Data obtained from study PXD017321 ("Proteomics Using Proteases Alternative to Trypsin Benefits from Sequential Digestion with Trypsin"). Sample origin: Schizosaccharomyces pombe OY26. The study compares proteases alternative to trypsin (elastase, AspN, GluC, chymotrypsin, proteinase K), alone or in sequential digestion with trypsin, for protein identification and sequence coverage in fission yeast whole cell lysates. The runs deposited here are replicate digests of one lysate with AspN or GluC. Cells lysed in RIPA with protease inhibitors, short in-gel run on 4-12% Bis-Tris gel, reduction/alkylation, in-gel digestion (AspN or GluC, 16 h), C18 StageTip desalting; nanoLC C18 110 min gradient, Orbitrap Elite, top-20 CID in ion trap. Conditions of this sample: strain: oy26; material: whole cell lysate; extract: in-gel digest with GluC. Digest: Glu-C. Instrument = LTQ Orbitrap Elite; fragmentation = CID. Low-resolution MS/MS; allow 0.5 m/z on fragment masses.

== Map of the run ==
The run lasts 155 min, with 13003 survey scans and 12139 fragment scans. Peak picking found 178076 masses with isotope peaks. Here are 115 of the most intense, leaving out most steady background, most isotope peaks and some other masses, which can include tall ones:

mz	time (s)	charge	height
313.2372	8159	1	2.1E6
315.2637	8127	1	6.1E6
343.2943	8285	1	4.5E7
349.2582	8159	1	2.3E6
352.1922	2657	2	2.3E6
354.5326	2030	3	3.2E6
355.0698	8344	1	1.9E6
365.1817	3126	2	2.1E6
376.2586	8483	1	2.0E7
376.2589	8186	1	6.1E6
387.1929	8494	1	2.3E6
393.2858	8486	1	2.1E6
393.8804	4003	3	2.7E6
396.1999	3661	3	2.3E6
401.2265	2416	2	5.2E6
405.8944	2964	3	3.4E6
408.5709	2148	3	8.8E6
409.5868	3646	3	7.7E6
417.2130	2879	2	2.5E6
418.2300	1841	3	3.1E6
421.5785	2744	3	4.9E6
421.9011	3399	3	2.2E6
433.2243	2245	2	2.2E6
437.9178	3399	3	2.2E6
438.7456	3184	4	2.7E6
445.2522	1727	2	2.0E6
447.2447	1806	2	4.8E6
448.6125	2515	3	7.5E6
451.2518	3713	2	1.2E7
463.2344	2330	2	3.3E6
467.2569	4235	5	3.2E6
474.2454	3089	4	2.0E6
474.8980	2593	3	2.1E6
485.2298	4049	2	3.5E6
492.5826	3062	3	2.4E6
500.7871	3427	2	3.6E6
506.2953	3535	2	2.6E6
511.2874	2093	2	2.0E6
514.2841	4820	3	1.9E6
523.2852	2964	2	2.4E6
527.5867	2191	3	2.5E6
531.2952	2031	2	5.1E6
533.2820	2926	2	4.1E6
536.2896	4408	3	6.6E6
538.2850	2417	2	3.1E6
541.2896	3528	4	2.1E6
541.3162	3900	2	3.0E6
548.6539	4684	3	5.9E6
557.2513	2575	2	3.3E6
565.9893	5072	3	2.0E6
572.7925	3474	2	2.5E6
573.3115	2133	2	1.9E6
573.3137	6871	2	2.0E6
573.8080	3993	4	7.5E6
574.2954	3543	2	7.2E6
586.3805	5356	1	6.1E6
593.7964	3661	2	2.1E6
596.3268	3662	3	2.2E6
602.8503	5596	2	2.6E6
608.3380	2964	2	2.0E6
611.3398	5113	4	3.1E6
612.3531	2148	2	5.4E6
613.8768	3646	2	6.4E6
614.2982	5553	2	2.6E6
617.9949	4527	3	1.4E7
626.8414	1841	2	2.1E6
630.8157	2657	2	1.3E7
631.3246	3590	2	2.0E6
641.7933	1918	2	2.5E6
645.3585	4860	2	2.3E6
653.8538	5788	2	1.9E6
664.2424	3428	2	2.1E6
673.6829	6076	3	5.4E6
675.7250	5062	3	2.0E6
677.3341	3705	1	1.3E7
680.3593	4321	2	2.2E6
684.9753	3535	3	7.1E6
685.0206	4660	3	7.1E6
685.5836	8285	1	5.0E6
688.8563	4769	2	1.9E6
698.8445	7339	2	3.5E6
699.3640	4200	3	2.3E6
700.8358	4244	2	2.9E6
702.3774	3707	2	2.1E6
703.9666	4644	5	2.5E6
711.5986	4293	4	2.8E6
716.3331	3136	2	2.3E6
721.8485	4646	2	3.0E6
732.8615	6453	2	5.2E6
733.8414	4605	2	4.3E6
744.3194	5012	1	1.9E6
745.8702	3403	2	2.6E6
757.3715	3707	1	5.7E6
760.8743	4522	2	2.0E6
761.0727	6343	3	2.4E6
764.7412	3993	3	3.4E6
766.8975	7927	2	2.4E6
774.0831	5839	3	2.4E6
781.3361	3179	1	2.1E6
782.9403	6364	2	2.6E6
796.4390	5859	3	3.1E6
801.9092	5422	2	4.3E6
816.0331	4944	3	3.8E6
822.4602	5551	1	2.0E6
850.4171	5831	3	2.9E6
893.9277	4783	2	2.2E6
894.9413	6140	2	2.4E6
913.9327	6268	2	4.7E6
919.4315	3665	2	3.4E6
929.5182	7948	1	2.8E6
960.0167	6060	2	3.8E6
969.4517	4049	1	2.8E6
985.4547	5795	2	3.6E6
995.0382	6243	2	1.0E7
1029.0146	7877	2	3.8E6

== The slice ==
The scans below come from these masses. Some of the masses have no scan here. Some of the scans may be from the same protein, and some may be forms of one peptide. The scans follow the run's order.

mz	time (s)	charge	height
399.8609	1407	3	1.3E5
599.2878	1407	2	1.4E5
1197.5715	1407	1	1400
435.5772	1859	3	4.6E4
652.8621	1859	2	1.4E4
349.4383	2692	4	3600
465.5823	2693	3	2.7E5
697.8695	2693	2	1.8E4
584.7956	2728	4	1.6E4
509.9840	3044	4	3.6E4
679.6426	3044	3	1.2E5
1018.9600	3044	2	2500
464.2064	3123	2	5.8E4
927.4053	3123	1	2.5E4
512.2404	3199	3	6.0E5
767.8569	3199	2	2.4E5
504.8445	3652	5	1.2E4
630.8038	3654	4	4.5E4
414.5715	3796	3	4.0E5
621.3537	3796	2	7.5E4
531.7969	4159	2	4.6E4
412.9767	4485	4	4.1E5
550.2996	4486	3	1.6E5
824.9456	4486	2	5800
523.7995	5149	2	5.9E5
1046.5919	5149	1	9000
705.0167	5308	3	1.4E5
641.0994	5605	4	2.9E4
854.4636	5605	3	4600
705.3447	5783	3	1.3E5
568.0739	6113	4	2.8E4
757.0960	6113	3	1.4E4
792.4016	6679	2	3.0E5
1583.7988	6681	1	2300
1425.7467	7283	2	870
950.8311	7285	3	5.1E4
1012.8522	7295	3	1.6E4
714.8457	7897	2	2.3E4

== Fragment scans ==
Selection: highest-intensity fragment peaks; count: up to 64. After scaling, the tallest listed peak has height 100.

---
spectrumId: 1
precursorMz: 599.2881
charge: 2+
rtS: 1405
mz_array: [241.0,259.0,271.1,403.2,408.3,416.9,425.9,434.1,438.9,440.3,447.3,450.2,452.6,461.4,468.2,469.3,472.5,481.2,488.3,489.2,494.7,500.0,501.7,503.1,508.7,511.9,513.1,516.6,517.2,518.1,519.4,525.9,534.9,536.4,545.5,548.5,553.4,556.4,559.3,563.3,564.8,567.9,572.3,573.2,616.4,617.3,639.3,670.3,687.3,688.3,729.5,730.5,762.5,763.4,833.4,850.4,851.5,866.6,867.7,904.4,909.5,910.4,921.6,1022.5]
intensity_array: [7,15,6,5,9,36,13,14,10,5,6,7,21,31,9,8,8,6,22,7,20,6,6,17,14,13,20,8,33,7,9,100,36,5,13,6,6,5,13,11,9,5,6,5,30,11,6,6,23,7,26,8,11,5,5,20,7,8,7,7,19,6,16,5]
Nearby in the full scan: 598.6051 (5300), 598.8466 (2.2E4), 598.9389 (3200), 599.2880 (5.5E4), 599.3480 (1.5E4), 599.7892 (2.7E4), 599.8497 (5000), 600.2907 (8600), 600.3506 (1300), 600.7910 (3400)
Best hit: C(cam)KNRKYAEE
Chance of being right: 0.99
Source protein: Inorganic pyrophosphatase (ppa1, P19117)
What each peak is: 525.9 (b8^2); 416.9 (b6-H2O^2); 461.4 (b7^2); 687.3 (b5); 850.4 (b6); 909.5 (y7); 921.6 (b7); 259.0 (y2-H2O); 425.9 (b6^2); 559.3 (b4); 519.4 (y8^2); 851.5 (b6 isotope); 904.4 (b7-NH3); 688.3 (b5 isotope); 639.3 (y5); 271.1 (b2-H2O); 910.4 (y7 isotope); 670.3 (b5-NH3); 833.4 (b6-NH3); 403.2 (b3); 1022.5 (a8)

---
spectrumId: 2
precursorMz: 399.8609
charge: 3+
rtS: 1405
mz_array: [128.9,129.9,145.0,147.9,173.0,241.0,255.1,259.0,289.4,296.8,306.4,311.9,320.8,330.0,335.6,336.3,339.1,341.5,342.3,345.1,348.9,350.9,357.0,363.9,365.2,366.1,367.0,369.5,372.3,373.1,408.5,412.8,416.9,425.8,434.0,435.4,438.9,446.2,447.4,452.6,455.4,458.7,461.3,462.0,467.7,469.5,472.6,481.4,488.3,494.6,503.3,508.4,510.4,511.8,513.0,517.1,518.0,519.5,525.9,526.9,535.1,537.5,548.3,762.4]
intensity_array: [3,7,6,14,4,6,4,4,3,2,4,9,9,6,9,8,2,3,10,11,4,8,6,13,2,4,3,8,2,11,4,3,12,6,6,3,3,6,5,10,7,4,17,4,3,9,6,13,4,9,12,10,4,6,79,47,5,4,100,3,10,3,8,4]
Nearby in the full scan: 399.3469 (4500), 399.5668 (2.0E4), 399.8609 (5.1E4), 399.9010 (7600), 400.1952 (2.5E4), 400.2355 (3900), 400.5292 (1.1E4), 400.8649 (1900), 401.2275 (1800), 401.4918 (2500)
The same neutral mass as scan 1, in a different charge state and at about the same time. The peaks in common include scan 1's b6^2, b7^2 and b8^2.
Best hit: C(cam)KNRKYAEE
Chance of being right: 0.99
Source protein: Inorganic pyrophosphatase (ppa1, P19117)
What each peak is: 525.9 (b8^2); 517.1 (b8-H2O^2); 461.3 (b7^2); 147.9 (y1); 416.9 (b6-H2O^2); 350.9 (b8^3); 425.8 (b6^2); 259.0 (y2-H2O)

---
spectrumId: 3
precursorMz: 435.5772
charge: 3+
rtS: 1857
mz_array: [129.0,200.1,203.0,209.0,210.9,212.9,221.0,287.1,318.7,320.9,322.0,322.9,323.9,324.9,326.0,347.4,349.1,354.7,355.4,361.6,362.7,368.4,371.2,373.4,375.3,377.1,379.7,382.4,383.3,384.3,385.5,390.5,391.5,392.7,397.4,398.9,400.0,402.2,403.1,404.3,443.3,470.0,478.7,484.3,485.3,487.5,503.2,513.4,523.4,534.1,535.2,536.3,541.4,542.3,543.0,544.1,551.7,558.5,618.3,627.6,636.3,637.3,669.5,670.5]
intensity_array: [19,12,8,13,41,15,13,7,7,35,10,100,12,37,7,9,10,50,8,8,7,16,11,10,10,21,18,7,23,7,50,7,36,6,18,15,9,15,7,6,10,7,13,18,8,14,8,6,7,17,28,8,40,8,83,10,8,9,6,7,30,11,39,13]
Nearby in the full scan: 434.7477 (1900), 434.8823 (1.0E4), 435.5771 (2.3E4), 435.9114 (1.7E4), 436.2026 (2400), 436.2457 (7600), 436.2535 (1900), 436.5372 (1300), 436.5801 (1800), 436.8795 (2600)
Best hit: RLITGKTDAKSD
Chance of being right: 0.99
Source protein: Inorganic pyrophosphatase (ppa1, P19117)
What each peak is: 543.0 (b10^2); 210.9 (y4^2); 541.4 (b5); 669.5 (b6); 391.5 (b11^3); 636.3 (y6); 535.2 (y5); 383.3 (b3); 484.3 (b4); 402.2 (y4-H2O or y8-H2O^2); 478.7 (b9^2); 221.0 (y2); 670.5 (b6 isotope); 637.3 (y6 isotope); 443.3 (b8^2); 349.1 (y3); 536.3 (y5 isotope); 542.3 (b5 isotope); 485.3 (b4 isotope); 523.4 (b5-H2O); 318.7 (y6^2); 384.3 (b3 isotope); 513.4 (a5); 618.3 (y6-H2O)

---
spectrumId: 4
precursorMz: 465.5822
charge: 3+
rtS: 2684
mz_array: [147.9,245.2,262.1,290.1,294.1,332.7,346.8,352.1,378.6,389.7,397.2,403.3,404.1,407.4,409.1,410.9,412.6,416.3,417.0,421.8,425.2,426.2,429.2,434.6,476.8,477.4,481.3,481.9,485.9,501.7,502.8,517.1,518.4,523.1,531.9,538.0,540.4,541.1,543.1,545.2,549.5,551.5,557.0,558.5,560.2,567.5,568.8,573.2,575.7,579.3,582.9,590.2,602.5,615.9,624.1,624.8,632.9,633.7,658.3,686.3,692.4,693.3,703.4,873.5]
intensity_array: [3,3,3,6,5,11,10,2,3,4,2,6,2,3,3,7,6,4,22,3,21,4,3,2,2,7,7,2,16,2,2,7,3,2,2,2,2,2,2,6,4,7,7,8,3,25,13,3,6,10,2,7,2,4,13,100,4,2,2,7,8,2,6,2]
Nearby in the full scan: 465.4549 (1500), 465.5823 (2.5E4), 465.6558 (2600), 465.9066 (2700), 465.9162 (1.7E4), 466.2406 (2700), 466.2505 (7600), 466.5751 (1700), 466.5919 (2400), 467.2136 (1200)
Best hit: RHMPGLIRATNE
Chance of being right: 0.99
Source protein: Inorganic pyrophosphatase (ppa1, P19117)
What each peak is: 624.8 (b11^2); 567.5 (b10^2); 425.2 (b3); 485.9 (y9^2); 346.8 (b6^2); 579.3 (b5); 692.4 (b6); 558.5 (b10-H2O^2); 590.2 (y5); 481.3 (b8^2); 703.4 (y6); 403.3 (b7^2); 294.1 (b2); 426.2 (b3 isotope); 573.2 (y5-NH3); 262.1 (y2); 693.3 (b6 isotope); 873.5 (y8)

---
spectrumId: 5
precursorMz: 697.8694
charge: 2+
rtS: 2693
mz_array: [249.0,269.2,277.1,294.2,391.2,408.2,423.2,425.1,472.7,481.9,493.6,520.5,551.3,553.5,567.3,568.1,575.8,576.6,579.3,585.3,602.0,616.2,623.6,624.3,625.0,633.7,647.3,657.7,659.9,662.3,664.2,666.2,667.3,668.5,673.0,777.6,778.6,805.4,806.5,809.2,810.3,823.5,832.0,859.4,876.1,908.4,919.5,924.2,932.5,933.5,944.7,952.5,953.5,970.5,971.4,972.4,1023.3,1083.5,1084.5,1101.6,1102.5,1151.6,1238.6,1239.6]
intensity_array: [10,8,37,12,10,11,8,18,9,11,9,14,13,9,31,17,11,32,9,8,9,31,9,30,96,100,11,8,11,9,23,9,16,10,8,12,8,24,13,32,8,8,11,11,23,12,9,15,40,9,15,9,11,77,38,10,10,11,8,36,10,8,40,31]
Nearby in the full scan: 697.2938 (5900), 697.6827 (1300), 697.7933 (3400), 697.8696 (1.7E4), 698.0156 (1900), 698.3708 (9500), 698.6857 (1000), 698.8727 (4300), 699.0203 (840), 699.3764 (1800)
Same neutral mass as scan 4, at another charge and at about the same time. The peaks in common include scan 4's b2, b3, b5 and b10^2.
Best hit: RHMPGLIRATNE
Chance of being right: 0.99
Source protein: Inorganic pyrophosphatase (ppa1, P19117)
What each peak is: 970.5 (y9); 1238.6 (y11); 971.4 (y9 isotope); 277.1 (b2-NH3); 1101.6 (y10); 1239.6 (y11 isotope); 567.3 (b10^2); 624.3 (b11^2); 805.4 (b7); 425.1 (b3); 806.5 (b7 isotope); 551.3 (y10^2 or a5); 294.2 (b2); 1083.5 (y10-H2O); 1102.5 (y10 isotope); 579.3 (b5); 952.5 (y9-H2O)

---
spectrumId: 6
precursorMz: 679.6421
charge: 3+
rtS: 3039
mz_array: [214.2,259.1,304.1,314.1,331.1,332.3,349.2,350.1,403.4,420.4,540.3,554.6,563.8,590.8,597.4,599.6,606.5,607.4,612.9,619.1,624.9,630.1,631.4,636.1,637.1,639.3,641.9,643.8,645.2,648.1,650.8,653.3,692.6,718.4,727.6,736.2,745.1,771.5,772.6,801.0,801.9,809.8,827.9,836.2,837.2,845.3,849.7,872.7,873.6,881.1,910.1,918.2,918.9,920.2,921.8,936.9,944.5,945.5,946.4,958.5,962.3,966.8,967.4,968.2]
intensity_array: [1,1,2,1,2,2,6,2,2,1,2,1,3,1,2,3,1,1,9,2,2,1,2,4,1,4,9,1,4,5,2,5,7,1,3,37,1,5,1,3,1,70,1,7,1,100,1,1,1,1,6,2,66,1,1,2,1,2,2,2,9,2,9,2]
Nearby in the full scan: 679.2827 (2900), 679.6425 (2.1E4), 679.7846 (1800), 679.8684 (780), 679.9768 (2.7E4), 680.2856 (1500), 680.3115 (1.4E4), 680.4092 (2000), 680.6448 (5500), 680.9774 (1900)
Best hit: NSFAFSGEC(cam)KNRKYAEE
Chance of being right: 0.99
Source protein: Inorganic pyrophosphatase (ppa1, P19117)
What each peak is: 845.3 (y14^2 or b14^2); 809.8 (y13^2); 918.9 (y15^2); 736.2 (y12^2); 612.9 (b11-H2O^2 or y15^3); 641.9 (y16^3); 962.3 (y16^2); 692.6 (y11^2); 349.2 (b3); 639.3 (y5); 599.6 (y9^2); 332.3 (b3-NH3); 331.1 (b3-H2O); 350.1 (b3 isotope)

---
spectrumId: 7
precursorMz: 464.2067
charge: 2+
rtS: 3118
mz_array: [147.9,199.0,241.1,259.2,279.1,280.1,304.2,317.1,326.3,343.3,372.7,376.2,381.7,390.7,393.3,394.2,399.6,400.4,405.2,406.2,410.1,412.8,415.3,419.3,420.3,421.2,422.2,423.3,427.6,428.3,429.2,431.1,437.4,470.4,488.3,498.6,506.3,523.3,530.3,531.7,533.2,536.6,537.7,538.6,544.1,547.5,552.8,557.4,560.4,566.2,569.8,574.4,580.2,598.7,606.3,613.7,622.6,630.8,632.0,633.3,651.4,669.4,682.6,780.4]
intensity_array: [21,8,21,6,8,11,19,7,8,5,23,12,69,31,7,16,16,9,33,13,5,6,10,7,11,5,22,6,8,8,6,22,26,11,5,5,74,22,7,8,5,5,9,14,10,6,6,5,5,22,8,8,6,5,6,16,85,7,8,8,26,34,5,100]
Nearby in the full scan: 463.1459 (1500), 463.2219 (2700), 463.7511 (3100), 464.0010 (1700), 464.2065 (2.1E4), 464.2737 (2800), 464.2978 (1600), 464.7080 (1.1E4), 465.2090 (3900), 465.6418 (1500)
Best hit: (ac)-SEYTTRE
Chance of being right: 0.99
Source protein: Inorganic pyrophosphatase (ppa1, P19117)
What each peak is: 780.4 (b6); 506.3 (y4); 669.4 (y5); 405.2 (y3); 390.7 (b6^2 or y6-H2O^2); 422.2 (b3); 523.3 (b4); 241.1 (b2-H2O); 304.2 (y2); 394.2 (a3); 406.2 (y3 isotope); 606.3 (b5-H2O); 259.2 (b2); 423.3 (b3 isotope); 488.3 (y4-H2O)

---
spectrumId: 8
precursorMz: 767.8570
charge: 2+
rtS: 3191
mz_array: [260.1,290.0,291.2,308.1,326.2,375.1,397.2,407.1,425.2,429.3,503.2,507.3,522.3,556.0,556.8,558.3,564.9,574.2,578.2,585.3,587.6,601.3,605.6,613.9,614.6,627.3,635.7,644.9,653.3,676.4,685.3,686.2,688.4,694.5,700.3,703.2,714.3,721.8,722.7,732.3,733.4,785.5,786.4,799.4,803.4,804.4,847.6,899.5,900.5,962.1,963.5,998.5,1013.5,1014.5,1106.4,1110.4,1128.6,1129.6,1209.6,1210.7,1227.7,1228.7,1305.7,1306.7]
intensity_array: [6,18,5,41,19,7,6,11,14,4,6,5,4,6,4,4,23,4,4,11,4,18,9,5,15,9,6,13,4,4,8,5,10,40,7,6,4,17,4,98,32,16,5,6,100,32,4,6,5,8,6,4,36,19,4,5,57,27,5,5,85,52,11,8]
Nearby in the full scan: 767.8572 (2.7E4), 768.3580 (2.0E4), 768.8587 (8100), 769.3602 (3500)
Best hit: TKAKGDSDPLDVC(cam)E
Chance of being right: 0.99
Source protein: Inorganic pyrophosphatase (ppa1, P19117)
What each peak is: 803.4 (b8); 732.3 (y6); 1227.7 (b12); 1128.6 (b11); 1228.7 (b12 isotope); 308.1 (y2); 694.5 (b13^2); 1013.5 (b10); 804.4 (b8 isotope); 733.4 (y6 isotope); 1129.6 (b11 isotope); 564.9 (b11^2); 1014.5 (b10 isotope); 601.3 (b6); 290.0 (y2-H2O); 785.5 (b8-H2O); 614.6 (b12^2); 407.1 (y3); 1305.7 (y12); 688.4 (b7); 1306.7 (y12 isotope); 1209.6 (b12-H2O); 429.3 (b4); 1106.4 (y10); 522.3 (y4); 714.3 (y6-H2O); 653.3 (y12^2)

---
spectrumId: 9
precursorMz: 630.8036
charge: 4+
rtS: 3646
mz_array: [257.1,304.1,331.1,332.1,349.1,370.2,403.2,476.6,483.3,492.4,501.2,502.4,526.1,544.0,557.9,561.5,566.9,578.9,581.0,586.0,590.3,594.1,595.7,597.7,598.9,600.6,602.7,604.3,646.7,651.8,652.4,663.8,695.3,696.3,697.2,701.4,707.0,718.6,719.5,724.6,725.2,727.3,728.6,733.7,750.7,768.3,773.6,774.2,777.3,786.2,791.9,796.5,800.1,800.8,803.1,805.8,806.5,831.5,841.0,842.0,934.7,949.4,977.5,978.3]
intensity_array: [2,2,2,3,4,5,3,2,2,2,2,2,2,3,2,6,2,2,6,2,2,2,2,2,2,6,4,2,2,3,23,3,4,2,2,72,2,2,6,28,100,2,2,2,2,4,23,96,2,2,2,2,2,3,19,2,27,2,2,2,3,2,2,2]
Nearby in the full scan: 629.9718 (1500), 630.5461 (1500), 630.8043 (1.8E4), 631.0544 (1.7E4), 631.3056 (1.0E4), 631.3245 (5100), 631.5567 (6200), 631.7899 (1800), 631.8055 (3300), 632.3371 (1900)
Best hit: NSFAFSGEC(cam)KNRKYAEEVVRE
Chance of being right: 0.98
Source protein: Inorganic pyrophosphatase (ppa1, P19117)
What each peak is: 701.4 (y17^3); 652.4 (y16^3); 803.1 (y20^3); 349.1 (b3); 831.5 (y7); 304.1 (y2)

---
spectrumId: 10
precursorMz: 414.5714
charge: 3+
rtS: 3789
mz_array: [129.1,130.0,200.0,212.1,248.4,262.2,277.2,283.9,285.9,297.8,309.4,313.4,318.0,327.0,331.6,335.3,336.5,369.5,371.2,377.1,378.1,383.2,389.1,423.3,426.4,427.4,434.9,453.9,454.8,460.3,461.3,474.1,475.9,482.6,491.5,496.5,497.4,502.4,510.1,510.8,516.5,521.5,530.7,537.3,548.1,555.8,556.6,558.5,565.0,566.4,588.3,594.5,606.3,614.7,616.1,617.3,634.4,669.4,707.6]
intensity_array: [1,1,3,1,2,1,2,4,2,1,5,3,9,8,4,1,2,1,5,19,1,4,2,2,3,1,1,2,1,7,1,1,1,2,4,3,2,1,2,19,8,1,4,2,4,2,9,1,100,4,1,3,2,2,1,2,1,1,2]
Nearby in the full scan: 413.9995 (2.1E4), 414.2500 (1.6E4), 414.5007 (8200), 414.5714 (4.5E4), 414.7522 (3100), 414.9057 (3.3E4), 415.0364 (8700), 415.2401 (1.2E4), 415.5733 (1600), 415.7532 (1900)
Best hit: IPRWTQAKLE
Chance of being right: 0.99
Source protein: Inorganic pyrophosphatase (ppa1, P19117)
What each peak is: 565.0 (y9^2); 377.1 (y9^3); 556.6 (y9-NH3^2); 516.5 (y8^2); 460.3 (y4); 548.1 (b9^2); 491.5 (b8^2); 461.3 (y4 isotope)

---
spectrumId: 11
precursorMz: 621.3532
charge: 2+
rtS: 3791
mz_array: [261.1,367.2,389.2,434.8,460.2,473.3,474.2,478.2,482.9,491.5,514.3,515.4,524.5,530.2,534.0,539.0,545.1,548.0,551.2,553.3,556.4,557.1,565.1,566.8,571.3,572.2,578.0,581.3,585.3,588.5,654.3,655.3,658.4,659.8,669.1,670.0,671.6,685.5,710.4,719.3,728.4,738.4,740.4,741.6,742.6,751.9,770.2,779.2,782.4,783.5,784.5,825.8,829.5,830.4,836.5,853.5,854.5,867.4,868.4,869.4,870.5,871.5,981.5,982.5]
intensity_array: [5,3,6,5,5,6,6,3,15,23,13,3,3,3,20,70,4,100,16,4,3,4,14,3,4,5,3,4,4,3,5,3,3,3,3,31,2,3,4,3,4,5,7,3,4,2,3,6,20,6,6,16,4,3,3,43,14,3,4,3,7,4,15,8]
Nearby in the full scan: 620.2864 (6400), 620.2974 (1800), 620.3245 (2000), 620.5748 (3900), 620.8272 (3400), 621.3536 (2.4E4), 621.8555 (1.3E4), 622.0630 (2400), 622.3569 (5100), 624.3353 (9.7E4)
Same neutral mass as scan 10, at another charge and at about the same time. Recurring here: that scan's b8^2, b9^2, y4 and y9^2.
Best hit: IPRWTQAKLE
Chance of being right: 0.99
Source protein: Inorganic pyrophosphatase (ppa1, P19117)
What each peak is: 548.0 (b9^2); 539.0 (b9-H2O^2); 853.5 (b7); 491.5 (b8^2); 782.4 (b6); 981.5 (b8); 854.5 (b7 isotope); 565.1 (y9^2); 982.5 (b8 isotope); 783.5 (b6 isotope); 389.2 (y3); 261.1 (y2); 654.3 (b5); 460.2 (y4); 553.3 (b4); 571.3 (y5-NH3); 367.2 (b3)

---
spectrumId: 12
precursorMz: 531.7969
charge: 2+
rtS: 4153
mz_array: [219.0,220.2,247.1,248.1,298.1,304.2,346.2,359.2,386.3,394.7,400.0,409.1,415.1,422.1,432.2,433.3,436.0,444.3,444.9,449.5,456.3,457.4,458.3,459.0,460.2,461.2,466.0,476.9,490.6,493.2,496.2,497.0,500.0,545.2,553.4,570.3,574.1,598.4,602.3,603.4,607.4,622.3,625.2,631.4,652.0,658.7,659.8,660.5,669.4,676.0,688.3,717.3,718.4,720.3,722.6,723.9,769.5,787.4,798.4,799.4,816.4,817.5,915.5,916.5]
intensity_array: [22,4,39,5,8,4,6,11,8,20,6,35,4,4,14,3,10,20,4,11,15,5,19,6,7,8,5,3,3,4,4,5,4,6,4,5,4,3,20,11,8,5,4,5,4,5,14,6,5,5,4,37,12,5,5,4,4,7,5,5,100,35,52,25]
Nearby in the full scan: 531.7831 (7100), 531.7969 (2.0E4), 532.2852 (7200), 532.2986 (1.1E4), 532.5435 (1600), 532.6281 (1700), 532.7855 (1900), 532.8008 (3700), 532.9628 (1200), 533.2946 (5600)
Best hit: KTILNM(ox)VVE
Chance of being right: 0.99
Source protein: Inorganic pyrophosphatase (ppa1, P19117)
What each peak is: 816.4 (b7); 915.5 (b8); 247.1 (y2); 717.3 (b6); 817.5 (b7 isotope); 916.5 (b8 isotope); 458.3 (b8^2); 456.3 (b4); 718.4 (b6 isotope); 359.2 (b6^2); 607.4 (y5); 346.2 (y3); 799.4 (b7-NH3); 798.4 (b7-H2O); 570.3 (b5); 457.4 (b4 isotope); 720.3 (y6); 493.2 (y4); 553.4 (b5-NH3)

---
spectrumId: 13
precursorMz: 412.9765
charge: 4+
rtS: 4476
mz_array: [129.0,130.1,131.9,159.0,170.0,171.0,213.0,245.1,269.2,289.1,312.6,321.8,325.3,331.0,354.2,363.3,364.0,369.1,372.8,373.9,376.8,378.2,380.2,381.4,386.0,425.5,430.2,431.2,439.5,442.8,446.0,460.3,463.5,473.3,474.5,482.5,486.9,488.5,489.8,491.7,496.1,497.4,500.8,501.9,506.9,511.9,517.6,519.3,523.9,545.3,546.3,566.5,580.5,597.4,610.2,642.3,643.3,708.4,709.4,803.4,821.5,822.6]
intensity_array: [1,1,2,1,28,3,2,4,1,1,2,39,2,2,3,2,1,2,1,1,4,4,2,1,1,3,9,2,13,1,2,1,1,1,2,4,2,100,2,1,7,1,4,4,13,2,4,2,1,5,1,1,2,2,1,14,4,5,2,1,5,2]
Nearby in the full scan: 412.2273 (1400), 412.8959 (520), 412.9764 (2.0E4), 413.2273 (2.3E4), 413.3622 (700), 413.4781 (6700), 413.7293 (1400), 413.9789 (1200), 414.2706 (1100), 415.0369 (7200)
Best hit: WFRIYKIPDGKPE
Chance of being right: 0.99
Source protein: Inorganic pyrophosphatase (ppa1, P19117)
What each peak is: 488.5 (y12^3); 321.8 (y6^2); 642.3 (y6); 439.5 (y11^3 or b6-NH3^2); 430.2 (y4); 545.3 (y5); 378.2 (y7^2); 245.1 (y2); 643.3 (y6 isotope); 580.5 (y10^2); 431.2 (y4 isotope); 546.3 (y5 isotope)

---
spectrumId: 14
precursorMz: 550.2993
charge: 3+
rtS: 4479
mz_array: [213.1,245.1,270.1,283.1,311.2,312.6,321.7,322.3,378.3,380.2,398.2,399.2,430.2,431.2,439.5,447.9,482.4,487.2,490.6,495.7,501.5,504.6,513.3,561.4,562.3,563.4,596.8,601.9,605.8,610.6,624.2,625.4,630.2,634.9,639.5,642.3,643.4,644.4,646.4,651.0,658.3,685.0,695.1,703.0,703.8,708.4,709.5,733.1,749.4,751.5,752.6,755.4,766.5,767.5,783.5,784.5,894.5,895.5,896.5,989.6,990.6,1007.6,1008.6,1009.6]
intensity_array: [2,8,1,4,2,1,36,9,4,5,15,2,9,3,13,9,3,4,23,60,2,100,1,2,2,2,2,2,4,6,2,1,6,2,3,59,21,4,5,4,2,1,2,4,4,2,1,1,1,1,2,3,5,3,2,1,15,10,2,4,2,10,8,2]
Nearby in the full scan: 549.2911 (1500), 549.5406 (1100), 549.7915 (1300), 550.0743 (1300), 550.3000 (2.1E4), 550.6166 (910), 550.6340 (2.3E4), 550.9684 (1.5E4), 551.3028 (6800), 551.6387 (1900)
The same neutral mass as scan 13, at another charge and at about the same time. The peaks in common include scan 13's y2, y4, y6, y6^2 and y7^2.
Best hit: WFRIYKIPDGKPE
Chance of being right: 0.99
Source protein: Inorganic pyrophosphatase (ppa1, P19117)
What each peak is: 504.6 (b7^2); 642.3 (y6); 321.7 (y6^2); 643.4 (y6 isotope); 894.5 (b6); 439.5 (y11^3 or b6-NH3^2); 1007.6 (b7); 895.5 (b6 isotope); 447.9 (b6^2); 430.2 (y4); 245.1 (y2); 1008.6 (b7 isotope); 766.5 (b5); 378.3 (y7^2); 703.0 (b11^2); 989.6 (b7-H2O); 431.2 (y4 isotope); 767.5 (b5 isotope); 755.4 (y7)

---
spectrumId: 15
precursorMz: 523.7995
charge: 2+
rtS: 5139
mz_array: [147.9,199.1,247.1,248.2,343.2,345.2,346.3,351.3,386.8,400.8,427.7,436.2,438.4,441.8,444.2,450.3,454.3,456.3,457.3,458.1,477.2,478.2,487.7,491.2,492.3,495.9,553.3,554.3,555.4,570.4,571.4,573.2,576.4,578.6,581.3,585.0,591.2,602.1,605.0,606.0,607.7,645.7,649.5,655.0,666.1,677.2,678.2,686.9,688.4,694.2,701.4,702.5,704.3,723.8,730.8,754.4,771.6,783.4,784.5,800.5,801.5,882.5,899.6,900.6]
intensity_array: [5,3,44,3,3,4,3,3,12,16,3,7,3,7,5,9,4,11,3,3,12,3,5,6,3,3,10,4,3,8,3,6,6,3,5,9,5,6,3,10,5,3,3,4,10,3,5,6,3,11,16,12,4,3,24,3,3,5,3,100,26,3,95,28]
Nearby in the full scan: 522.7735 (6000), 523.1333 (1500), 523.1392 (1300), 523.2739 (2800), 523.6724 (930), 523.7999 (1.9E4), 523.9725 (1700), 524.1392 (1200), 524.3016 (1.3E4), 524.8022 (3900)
Against scan 12, this peptide measures about 15.99 Da lighter. Recurring here: scan 12's b4, b5 and y2. Moved by the same mass, divided by the ion's charge: that scan's b6 to 701.4, b7 to 800.5, b8 to 899.6, b8^2 to 450.3, y4 to 477.2.
Best hit: KTILNMVVE
Chance of being right: 0.99
Source protein: Inorganic pyrophosphatase (ppa1, P19117)
What each peak is: 800.5 (b7); 899.6 (b8); 247.1 (y2); 900.6 (b8 isotope); 801.5 (b7 isotope); 701.4 (b6); 400.8 (b7^2); 477.2 (y4); 456.3 (b4); 553.3 (b5-NH3); 450.3 (b8^2); 570.4 (b5); 573.2 (y5-H2O); 591.2 (y5); 783.4 (b7-NH3); 704.3 (y6); 554.3 (b5-NH3 isotope); 343.2 (b3); 882.5 (b8-NH3); 478.2 (y4 isotope); 438.4 (b4-H2O); 457.3 (b4 isotope); 571.4 (b5 isotope)

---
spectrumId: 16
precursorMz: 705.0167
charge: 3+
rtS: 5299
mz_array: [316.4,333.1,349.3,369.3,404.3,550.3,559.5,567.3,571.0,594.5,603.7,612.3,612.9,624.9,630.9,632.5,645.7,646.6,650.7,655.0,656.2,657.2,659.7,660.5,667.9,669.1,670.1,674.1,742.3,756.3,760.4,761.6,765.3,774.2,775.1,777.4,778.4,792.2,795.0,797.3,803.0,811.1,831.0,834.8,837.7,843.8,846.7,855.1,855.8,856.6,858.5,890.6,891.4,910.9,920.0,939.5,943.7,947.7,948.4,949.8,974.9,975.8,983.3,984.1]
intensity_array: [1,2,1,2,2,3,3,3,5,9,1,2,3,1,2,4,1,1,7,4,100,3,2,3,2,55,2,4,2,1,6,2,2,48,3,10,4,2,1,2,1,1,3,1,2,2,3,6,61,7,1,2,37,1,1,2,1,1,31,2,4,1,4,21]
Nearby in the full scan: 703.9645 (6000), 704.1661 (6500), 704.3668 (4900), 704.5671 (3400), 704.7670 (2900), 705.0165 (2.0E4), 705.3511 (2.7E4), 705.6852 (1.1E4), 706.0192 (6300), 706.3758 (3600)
Best hit: KNGTPISSWHDIPLYANAE
Chance of being right: 0.99
Source protein: Inorganic pyrophosphatase (ppa1, P19117)
What each peak is: 656.2 (b18^3); 855.8 (b15^2); 669.1 (b12^2); 774.2 (b14^2); 891.4 (b16^2); 948.4 (b17^2); 777.4 (y7); 594.5 (b16^3 or b6-NH3); 760.4 (y7-NH3); 778.4 (y7 isotope); 567.3 (y5); 761.6 (y7-NH3 isotope)

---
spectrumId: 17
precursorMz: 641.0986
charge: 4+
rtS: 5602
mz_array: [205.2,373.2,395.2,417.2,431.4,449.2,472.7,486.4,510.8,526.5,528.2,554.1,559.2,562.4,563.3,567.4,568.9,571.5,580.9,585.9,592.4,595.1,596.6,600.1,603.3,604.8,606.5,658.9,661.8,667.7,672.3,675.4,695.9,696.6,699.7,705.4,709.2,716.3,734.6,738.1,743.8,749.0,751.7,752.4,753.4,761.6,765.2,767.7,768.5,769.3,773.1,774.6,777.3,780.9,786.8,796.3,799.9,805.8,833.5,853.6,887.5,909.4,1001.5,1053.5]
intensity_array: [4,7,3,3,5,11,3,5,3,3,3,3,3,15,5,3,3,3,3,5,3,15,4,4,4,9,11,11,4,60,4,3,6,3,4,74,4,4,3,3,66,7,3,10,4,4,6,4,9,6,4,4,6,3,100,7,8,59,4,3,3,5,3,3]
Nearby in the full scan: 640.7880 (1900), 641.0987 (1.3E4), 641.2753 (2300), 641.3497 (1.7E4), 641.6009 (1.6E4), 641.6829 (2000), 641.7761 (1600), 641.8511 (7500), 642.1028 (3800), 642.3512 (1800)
Best hit: ARGYTGQVKQVKVLGVMALLDEGE
Chance of being right: 0.98
Source protein: Inorganic pyrophosphatase (ppa1, P19117)
What each peak is: 786.8 (b22^3); 705.4 (b20^3); 743.8 (b21^3); 667.7 (b19^3); 805.8 (b23^3); 595.1 (b11^2); 562.4 (y5); 658.9 (b12^2); 606.5 (b6); 449.2 (y4); 765.2 (b14^2); 563.3 (y5 isotope); 833.5 (b8); 205.2 (y2); 675.4 (y6)

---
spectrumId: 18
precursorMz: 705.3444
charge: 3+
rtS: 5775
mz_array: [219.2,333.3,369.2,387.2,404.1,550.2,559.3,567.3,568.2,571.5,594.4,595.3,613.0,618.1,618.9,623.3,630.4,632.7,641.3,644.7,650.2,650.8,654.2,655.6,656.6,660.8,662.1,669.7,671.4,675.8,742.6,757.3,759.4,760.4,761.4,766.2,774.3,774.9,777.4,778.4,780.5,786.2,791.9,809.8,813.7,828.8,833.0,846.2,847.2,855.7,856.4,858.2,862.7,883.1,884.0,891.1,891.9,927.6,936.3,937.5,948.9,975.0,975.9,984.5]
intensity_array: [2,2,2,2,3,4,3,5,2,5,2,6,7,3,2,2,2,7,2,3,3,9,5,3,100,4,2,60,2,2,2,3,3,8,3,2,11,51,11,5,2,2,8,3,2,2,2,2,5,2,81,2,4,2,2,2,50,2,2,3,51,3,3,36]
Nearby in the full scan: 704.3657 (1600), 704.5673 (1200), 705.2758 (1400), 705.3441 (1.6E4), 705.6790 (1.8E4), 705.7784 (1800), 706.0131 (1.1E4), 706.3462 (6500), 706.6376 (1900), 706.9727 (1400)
Against scan 16, this peptide measures about 0.98 Da heavier. The peaks in common include that scan's b14^2, b18^3, y5 and y7.
Best hit: KN(deam)GTPISSWHDIPLYANAE
Chance of being right: 0.80
Source protein: Inorganic pyrophosphatase (ppa1, P19117), if the peptide is right
What each peak is: 656.6 (b18^3); 856.4 (b15^2); 669.7 (b12^2); 948.9 (b17^2); 891.9 (b16^2); 777.4 (y7); 774.3 (b14^2); 650.8 (b18-NH3^3 or b18-H2O^3); 613.0 (b11^2); 595.3 (b6-NH3); 778.4 (y7 isotope); 567.3 (y5); 550.2 (y5-NH3); 759.4 (y7-H2O); 404.1 (y4); 387.2 (y4-NH3); 568.2 (y5 isotope)

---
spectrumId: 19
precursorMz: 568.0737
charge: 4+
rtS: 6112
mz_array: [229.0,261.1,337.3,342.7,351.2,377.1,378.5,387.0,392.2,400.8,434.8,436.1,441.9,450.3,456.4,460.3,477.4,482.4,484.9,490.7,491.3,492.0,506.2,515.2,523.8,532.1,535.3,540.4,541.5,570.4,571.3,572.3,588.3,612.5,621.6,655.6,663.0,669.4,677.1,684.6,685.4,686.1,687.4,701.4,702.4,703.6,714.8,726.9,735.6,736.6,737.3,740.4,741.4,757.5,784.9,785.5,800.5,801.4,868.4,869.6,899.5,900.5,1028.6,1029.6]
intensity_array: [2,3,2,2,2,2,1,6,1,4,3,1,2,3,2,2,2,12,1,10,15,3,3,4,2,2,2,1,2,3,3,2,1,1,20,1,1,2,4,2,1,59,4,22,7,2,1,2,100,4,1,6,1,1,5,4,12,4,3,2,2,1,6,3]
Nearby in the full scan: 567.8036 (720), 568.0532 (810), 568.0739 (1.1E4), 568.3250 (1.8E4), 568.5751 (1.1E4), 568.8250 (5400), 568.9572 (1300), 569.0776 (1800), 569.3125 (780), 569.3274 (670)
Against scan 15, the neutral mass is about 1222.68 Da heavier. Shared peaks include that scan's b6, b7, b7^2 and b8^2.
Best hit: KTILNMVVEIPRWTQAKLE
Chance of being right: 0.99
Source protein: Inorganic pyrophosphatase (ppa1, P19117)
What each peak is: 735.6 (y12^2); 686.1 (y11^2); 701.4 (b6); 621.6 (y10^2); 800.5 (b7); 490.7 (y12^3); 702.4 (b6 isotope); 1028.6 (b9); 784.9 (y13^2); 400.8 (b7^2); 801.4 (b7 isotope); 1029.6 (b9 isotope); 450.3 (b8^2); 261.1 (y2)

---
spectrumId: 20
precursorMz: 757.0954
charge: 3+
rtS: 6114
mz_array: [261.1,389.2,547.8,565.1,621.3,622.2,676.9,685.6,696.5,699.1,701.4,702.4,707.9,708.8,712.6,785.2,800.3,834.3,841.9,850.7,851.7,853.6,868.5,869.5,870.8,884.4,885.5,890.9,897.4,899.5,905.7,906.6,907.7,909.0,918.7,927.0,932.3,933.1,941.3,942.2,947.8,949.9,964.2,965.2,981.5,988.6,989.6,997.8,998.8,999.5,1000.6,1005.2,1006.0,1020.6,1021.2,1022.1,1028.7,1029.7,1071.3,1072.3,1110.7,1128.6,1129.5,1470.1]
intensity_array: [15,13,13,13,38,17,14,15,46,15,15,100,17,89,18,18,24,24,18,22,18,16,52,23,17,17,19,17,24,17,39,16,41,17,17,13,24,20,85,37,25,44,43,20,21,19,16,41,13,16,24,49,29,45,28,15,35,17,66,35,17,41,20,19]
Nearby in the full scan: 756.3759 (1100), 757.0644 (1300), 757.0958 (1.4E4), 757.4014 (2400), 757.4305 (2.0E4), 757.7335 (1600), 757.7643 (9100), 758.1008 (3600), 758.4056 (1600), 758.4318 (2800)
The same neutral mass as scan 19, at another charge and at about the same time. Recurring here: that scan's b6, b7, b9, y2, y10^2 and y13^2.
Best hit: KTILNMVVEIPRWTQAKLE
Chance of being right: 0.99
Source protein: Inorganic pyrophosphatase (ppa1, P19117)
What each peak is: 941.3 (b16^2); 1071.3 (y18^2); 1005.2 (b17^2); 1020.6 (y17^2); 964.2 (y16^2); 1128.6 (y9); 907.7 (y15^2); 905.7 (b15^2); 621.3 (y10^2); 1028.7 (b9); 800.3 (b7); 850.7 (y14^2); 1129.5 (y9 isotope); 785.2 (y13^2); 1029.7 (b9 isotope); 899.5 (b8); 701.4 (b6); 261.1 (y2); 676.9 (y11-H2O^2); 565.1 (y9^2); 389.2 (y3)

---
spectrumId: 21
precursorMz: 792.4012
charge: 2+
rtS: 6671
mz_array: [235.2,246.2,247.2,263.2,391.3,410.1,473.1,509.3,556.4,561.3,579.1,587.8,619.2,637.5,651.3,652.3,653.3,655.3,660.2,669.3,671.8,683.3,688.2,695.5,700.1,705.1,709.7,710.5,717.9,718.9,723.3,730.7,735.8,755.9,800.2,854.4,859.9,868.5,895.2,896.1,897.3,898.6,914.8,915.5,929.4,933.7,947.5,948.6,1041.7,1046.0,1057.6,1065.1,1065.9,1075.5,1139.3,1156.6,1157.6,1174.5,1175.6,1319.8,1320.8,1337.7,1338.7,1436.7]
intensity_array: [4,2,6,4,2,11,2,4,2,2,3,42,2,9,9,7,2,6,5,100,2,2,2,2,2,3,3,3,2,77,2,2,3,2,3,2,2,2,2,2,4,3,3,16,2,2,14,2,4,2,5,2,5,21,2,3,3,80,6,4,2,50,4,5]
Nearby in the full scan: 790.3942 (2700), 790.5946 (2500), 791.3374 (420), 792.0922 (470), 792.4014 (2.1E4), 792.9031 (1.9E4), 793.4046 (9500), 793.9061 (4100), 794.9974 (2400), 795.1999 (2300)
Best hit: VGALNTLDYQVYVE
Chance of being right: 0.99
Source protein: Inorganic pyrophosphatase (ppa1, P19117)
What each peak is: 669.3 (b7); 1174.5 (b11); 1337.7 (b12); 1075.5 (b10); 915.5 (y7); 947.5 (b9); 410.1 (y3); 637.5 (y5); 651.3 (b7-H2O); 1175.6 (b11 isotope); 247.2 (y2); 1436.7 (b13); 1057.6 (b10-H2O); 509.3 (y4); 800.2 (y6); 1157.6 (b11-NH3); 1156.6 (b11-H2O); 929.4 (b9-H2O); 948.6 (b9 isotope)

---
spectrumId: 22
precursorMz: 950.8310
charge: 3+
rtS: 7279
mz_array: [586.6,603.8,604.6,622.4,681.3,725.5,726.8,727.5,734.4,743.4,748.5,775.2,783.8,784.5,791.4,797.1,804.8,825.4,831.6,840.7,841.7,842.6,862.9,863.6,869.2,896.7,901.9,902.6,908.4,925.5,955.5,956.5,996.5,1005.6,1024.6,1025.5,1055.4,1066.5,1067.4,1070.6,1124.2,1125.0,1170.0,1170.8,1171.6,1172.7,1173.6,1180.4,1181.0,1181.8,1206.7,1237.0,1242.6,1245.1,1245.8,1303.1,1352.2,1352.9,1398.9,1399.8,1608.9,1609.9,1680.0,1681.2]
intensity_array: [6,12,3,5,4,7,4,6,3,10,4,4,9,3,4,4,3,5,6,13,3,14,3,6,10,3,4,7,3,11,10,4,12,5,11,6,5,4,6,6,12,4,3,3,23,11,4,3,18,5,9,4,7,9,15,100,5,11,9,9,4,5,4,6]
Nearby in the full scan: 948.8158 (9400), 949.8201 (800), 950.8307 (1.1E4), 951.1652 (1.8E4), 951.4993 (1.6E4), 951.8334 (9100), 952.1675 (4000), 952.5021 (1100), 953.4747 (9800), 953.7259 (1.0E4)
Best hit: TDWKVIVIDVNDPLAPKLNDIEDVE
Chance of being right: 0.99
Source protein: Inorganic pyrophosphatase (ppa1, P19117)
What each peak is: 1303.1 (b23^2); 1171.6 (y10); 1181.0 (b21^2); 842.6 (b7); 840.7 (b15^2); 1124.2 (b20^2); 1172.7 (y10 isotope); 743.4 (b6); 955.5 (b8); 869.2 (b23^3); 1245.1 (b22^2); 1398.9 (b12); 1399.8 (b12 isotope); 1242.6 (y11); 1070.6 (b9); 825.4 (b7-NH3); 1352.2 (b24^2); 1680.0 (b15); 956.5 (b8 isotope); 748.5 (b13^2); 1066.5 (b19^2); 1608.9 (b14); 784.5 (y14^2)

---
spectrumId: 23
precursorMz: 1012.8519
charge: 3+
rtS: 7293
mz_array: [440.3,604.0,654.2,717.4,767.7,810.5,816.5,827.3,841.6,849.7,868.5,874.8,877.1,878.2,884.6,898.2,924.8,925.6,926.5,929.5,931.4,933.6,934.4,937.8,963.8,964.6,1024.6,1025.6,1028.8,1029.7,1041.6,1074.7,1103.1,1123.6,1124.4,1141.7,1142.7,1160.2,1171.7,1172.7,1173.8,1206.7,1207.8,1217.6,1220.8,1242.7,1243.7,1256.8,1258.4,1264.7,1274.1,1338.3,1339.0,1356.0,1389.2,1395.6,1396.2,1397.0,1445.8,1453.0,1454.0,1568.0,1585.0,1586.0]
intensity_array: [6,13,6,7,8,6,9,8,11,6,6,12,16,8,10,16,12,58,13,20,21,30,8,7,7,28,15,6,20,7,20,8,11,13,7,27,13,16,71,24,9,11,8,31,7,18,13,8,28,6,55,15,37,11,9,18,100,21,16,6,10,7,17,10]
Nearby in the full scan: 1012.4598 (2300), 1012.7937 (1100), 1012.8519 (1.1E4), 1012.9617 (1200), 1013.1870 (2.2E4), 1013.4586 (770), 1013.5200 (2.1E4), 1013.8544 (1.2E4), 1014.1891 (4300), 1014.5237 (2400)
Against scan 22, the neutral mass is about 186.06 Da heavier. Recurring here: that scan's y10 and y11. Shifted by that mass, divided by the ion's charge: scan 22's b6 to 929.5 (b8 here), b8 to 1141.7 (b10 here), b9 to 1256.8 (b11 here), b12 to 1585.0 (b14 here), b15^2 to 933.6 (b17^2 here).
Best hit: GETDWKVIVIDVNDPLAPKLNDIEDVE
Chance of being right: 0.99
Source protein: Inorganic pyrophosphatase (ppa1, P19117)
What each peak is: 1171.7 (y10); 1274.1 (b23^2); 1217.6 (b22^2); 933.6 (b17^2); 1141.7 (b10); 1172.7 (y10 isotope); 929.5 (b8); 1242.7 (y11); 1585.0 (b14); 898.2 (b16^2); 1338.3 (b24^2); 1123.6 (b10-H2O); 1243.7 (y11 isotope); 1142.7 (b10 isotope); 1356.0 (b12 or y12); 841.6 (y15^2 or b15^2); 1586.0 (b14 isotope); 816.5 (b7); 1256.8 (b11); 1074.7 (y9); 1124.4 (b10-H2O isotope); 1568.0 (y14); 717.4 (b6); 1453.0 (y13); 849.7 (b23^3); 1264.7 (b23-H2O^2)

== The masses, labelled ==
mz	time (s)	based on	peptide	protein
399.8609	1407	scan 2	C(cam)KNRKYAEE	ppa1
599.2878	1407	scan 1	C(cam)KNRKYAEE	ppa1
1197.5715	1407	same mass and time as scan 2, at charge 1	C(cam)KNRKYAEE	ppa1
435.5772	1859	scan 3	RLITGKTDAKSD	ppa1
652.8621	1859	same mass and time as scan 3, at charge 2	RLITGKTDAKSD	ppa1
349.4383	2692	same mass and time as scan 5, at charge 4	RHMPGLIRATNE	ppa1
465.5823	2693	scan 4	RHMPGLIRATNE	ppa1
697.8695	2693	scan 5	RHMPGLIRATNE	ppa1
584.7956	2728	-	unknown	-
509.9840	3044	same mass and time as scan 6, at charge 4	NSFAFSGEC(cam)KNRKYAEE	ppa1
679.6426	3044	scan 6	NSFAFSGEC(cam)KNRKYAEE	ppa1
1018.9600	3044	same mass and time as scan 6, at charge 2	NSFAFSGEC(cam)KNRKYAEE	ppa1
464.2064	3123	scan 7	(ac)-SEYTTRE	ppa1
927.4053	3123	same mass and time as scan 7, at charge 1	(ac)-SEYTTRE	ppa1
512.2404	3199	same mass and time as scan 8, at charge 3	TKAKGDSDPLDVC(cam)E	ppa1
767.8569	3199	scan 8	TKAKGDSDPLDVC(cam)E	ppa1
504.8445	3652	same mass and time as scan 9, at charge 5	NSFAFSGEC(cam)KNRKYAEEVVRE	ppa1
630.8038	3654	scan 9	NSFAFSGEC(cam)KNRKYAEEVVRE	ppa1
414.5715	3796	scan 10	IPRWTQAKLE	ppa1
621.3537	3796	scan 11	IPRWTQAKLE	ppa1
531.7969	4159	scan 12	KTILNM(ox)VVE	ppa1
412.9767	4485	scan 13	WFRIYKIPDGKPE	ppa1
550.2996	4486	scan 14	WFRIYKIPDGKPE	ppa1
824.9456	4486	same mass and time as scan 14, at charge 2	WFRIYKIPDGKPE	ppa1
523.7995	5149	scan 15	KTILNMVVE	ppa1
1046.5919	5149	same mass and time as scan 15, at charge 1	KTILNMVVE	ppa1
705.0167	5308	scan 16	KNGTPISSWHDIPLYANAE	ppa1
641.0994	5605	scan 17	ARGYTGQVKQVKVLGVMALLDEGE	ppa1
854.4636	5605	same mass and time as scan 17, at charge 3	ARGYTGQVKQVKVLGVMALLDEGE	ppa1
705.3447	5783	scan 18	KN(deam)GTPISSWHDIPLYANAE (uncertain)	ppa1, if the peptide is right
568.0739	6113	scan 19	KTILNMVVEIPRWTQAKLE	ppa1
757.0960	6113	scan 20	KTILNMVVEIPRWTQAKLE	ppa1
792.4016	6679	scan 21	VGALNTLDYQVYVE	ppa1
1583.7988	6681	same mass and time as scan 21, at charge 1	VGALNTLDYQVYVE	ppa1
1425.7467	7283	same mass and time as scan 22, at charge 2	TDWKVIVIDVNDPLAPKLNDIEDVE	ppa1
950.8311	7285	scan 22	TDWKVIVIDVNDPLAPKLNDIEDVE	ppa1
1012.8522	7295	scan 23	GETDWKVIVIDVNDPLAPKLNDIEDVE	ppa1
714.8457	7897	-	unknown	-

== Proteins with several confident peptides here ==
- Scans 1, 2, 3, 4, 5, 6, 7, 8, 9, 10, 11, 12, 13, 14, 15, 16, 17, 19, 20, 21, 22 and 23: 16 peptides of Inorganic pyrophosphatase (ppa1, P19117). These scans cover residues 2-60, 112-125, 129-223 and 230-241 of its 289 residues. Scan 18 may belong here too.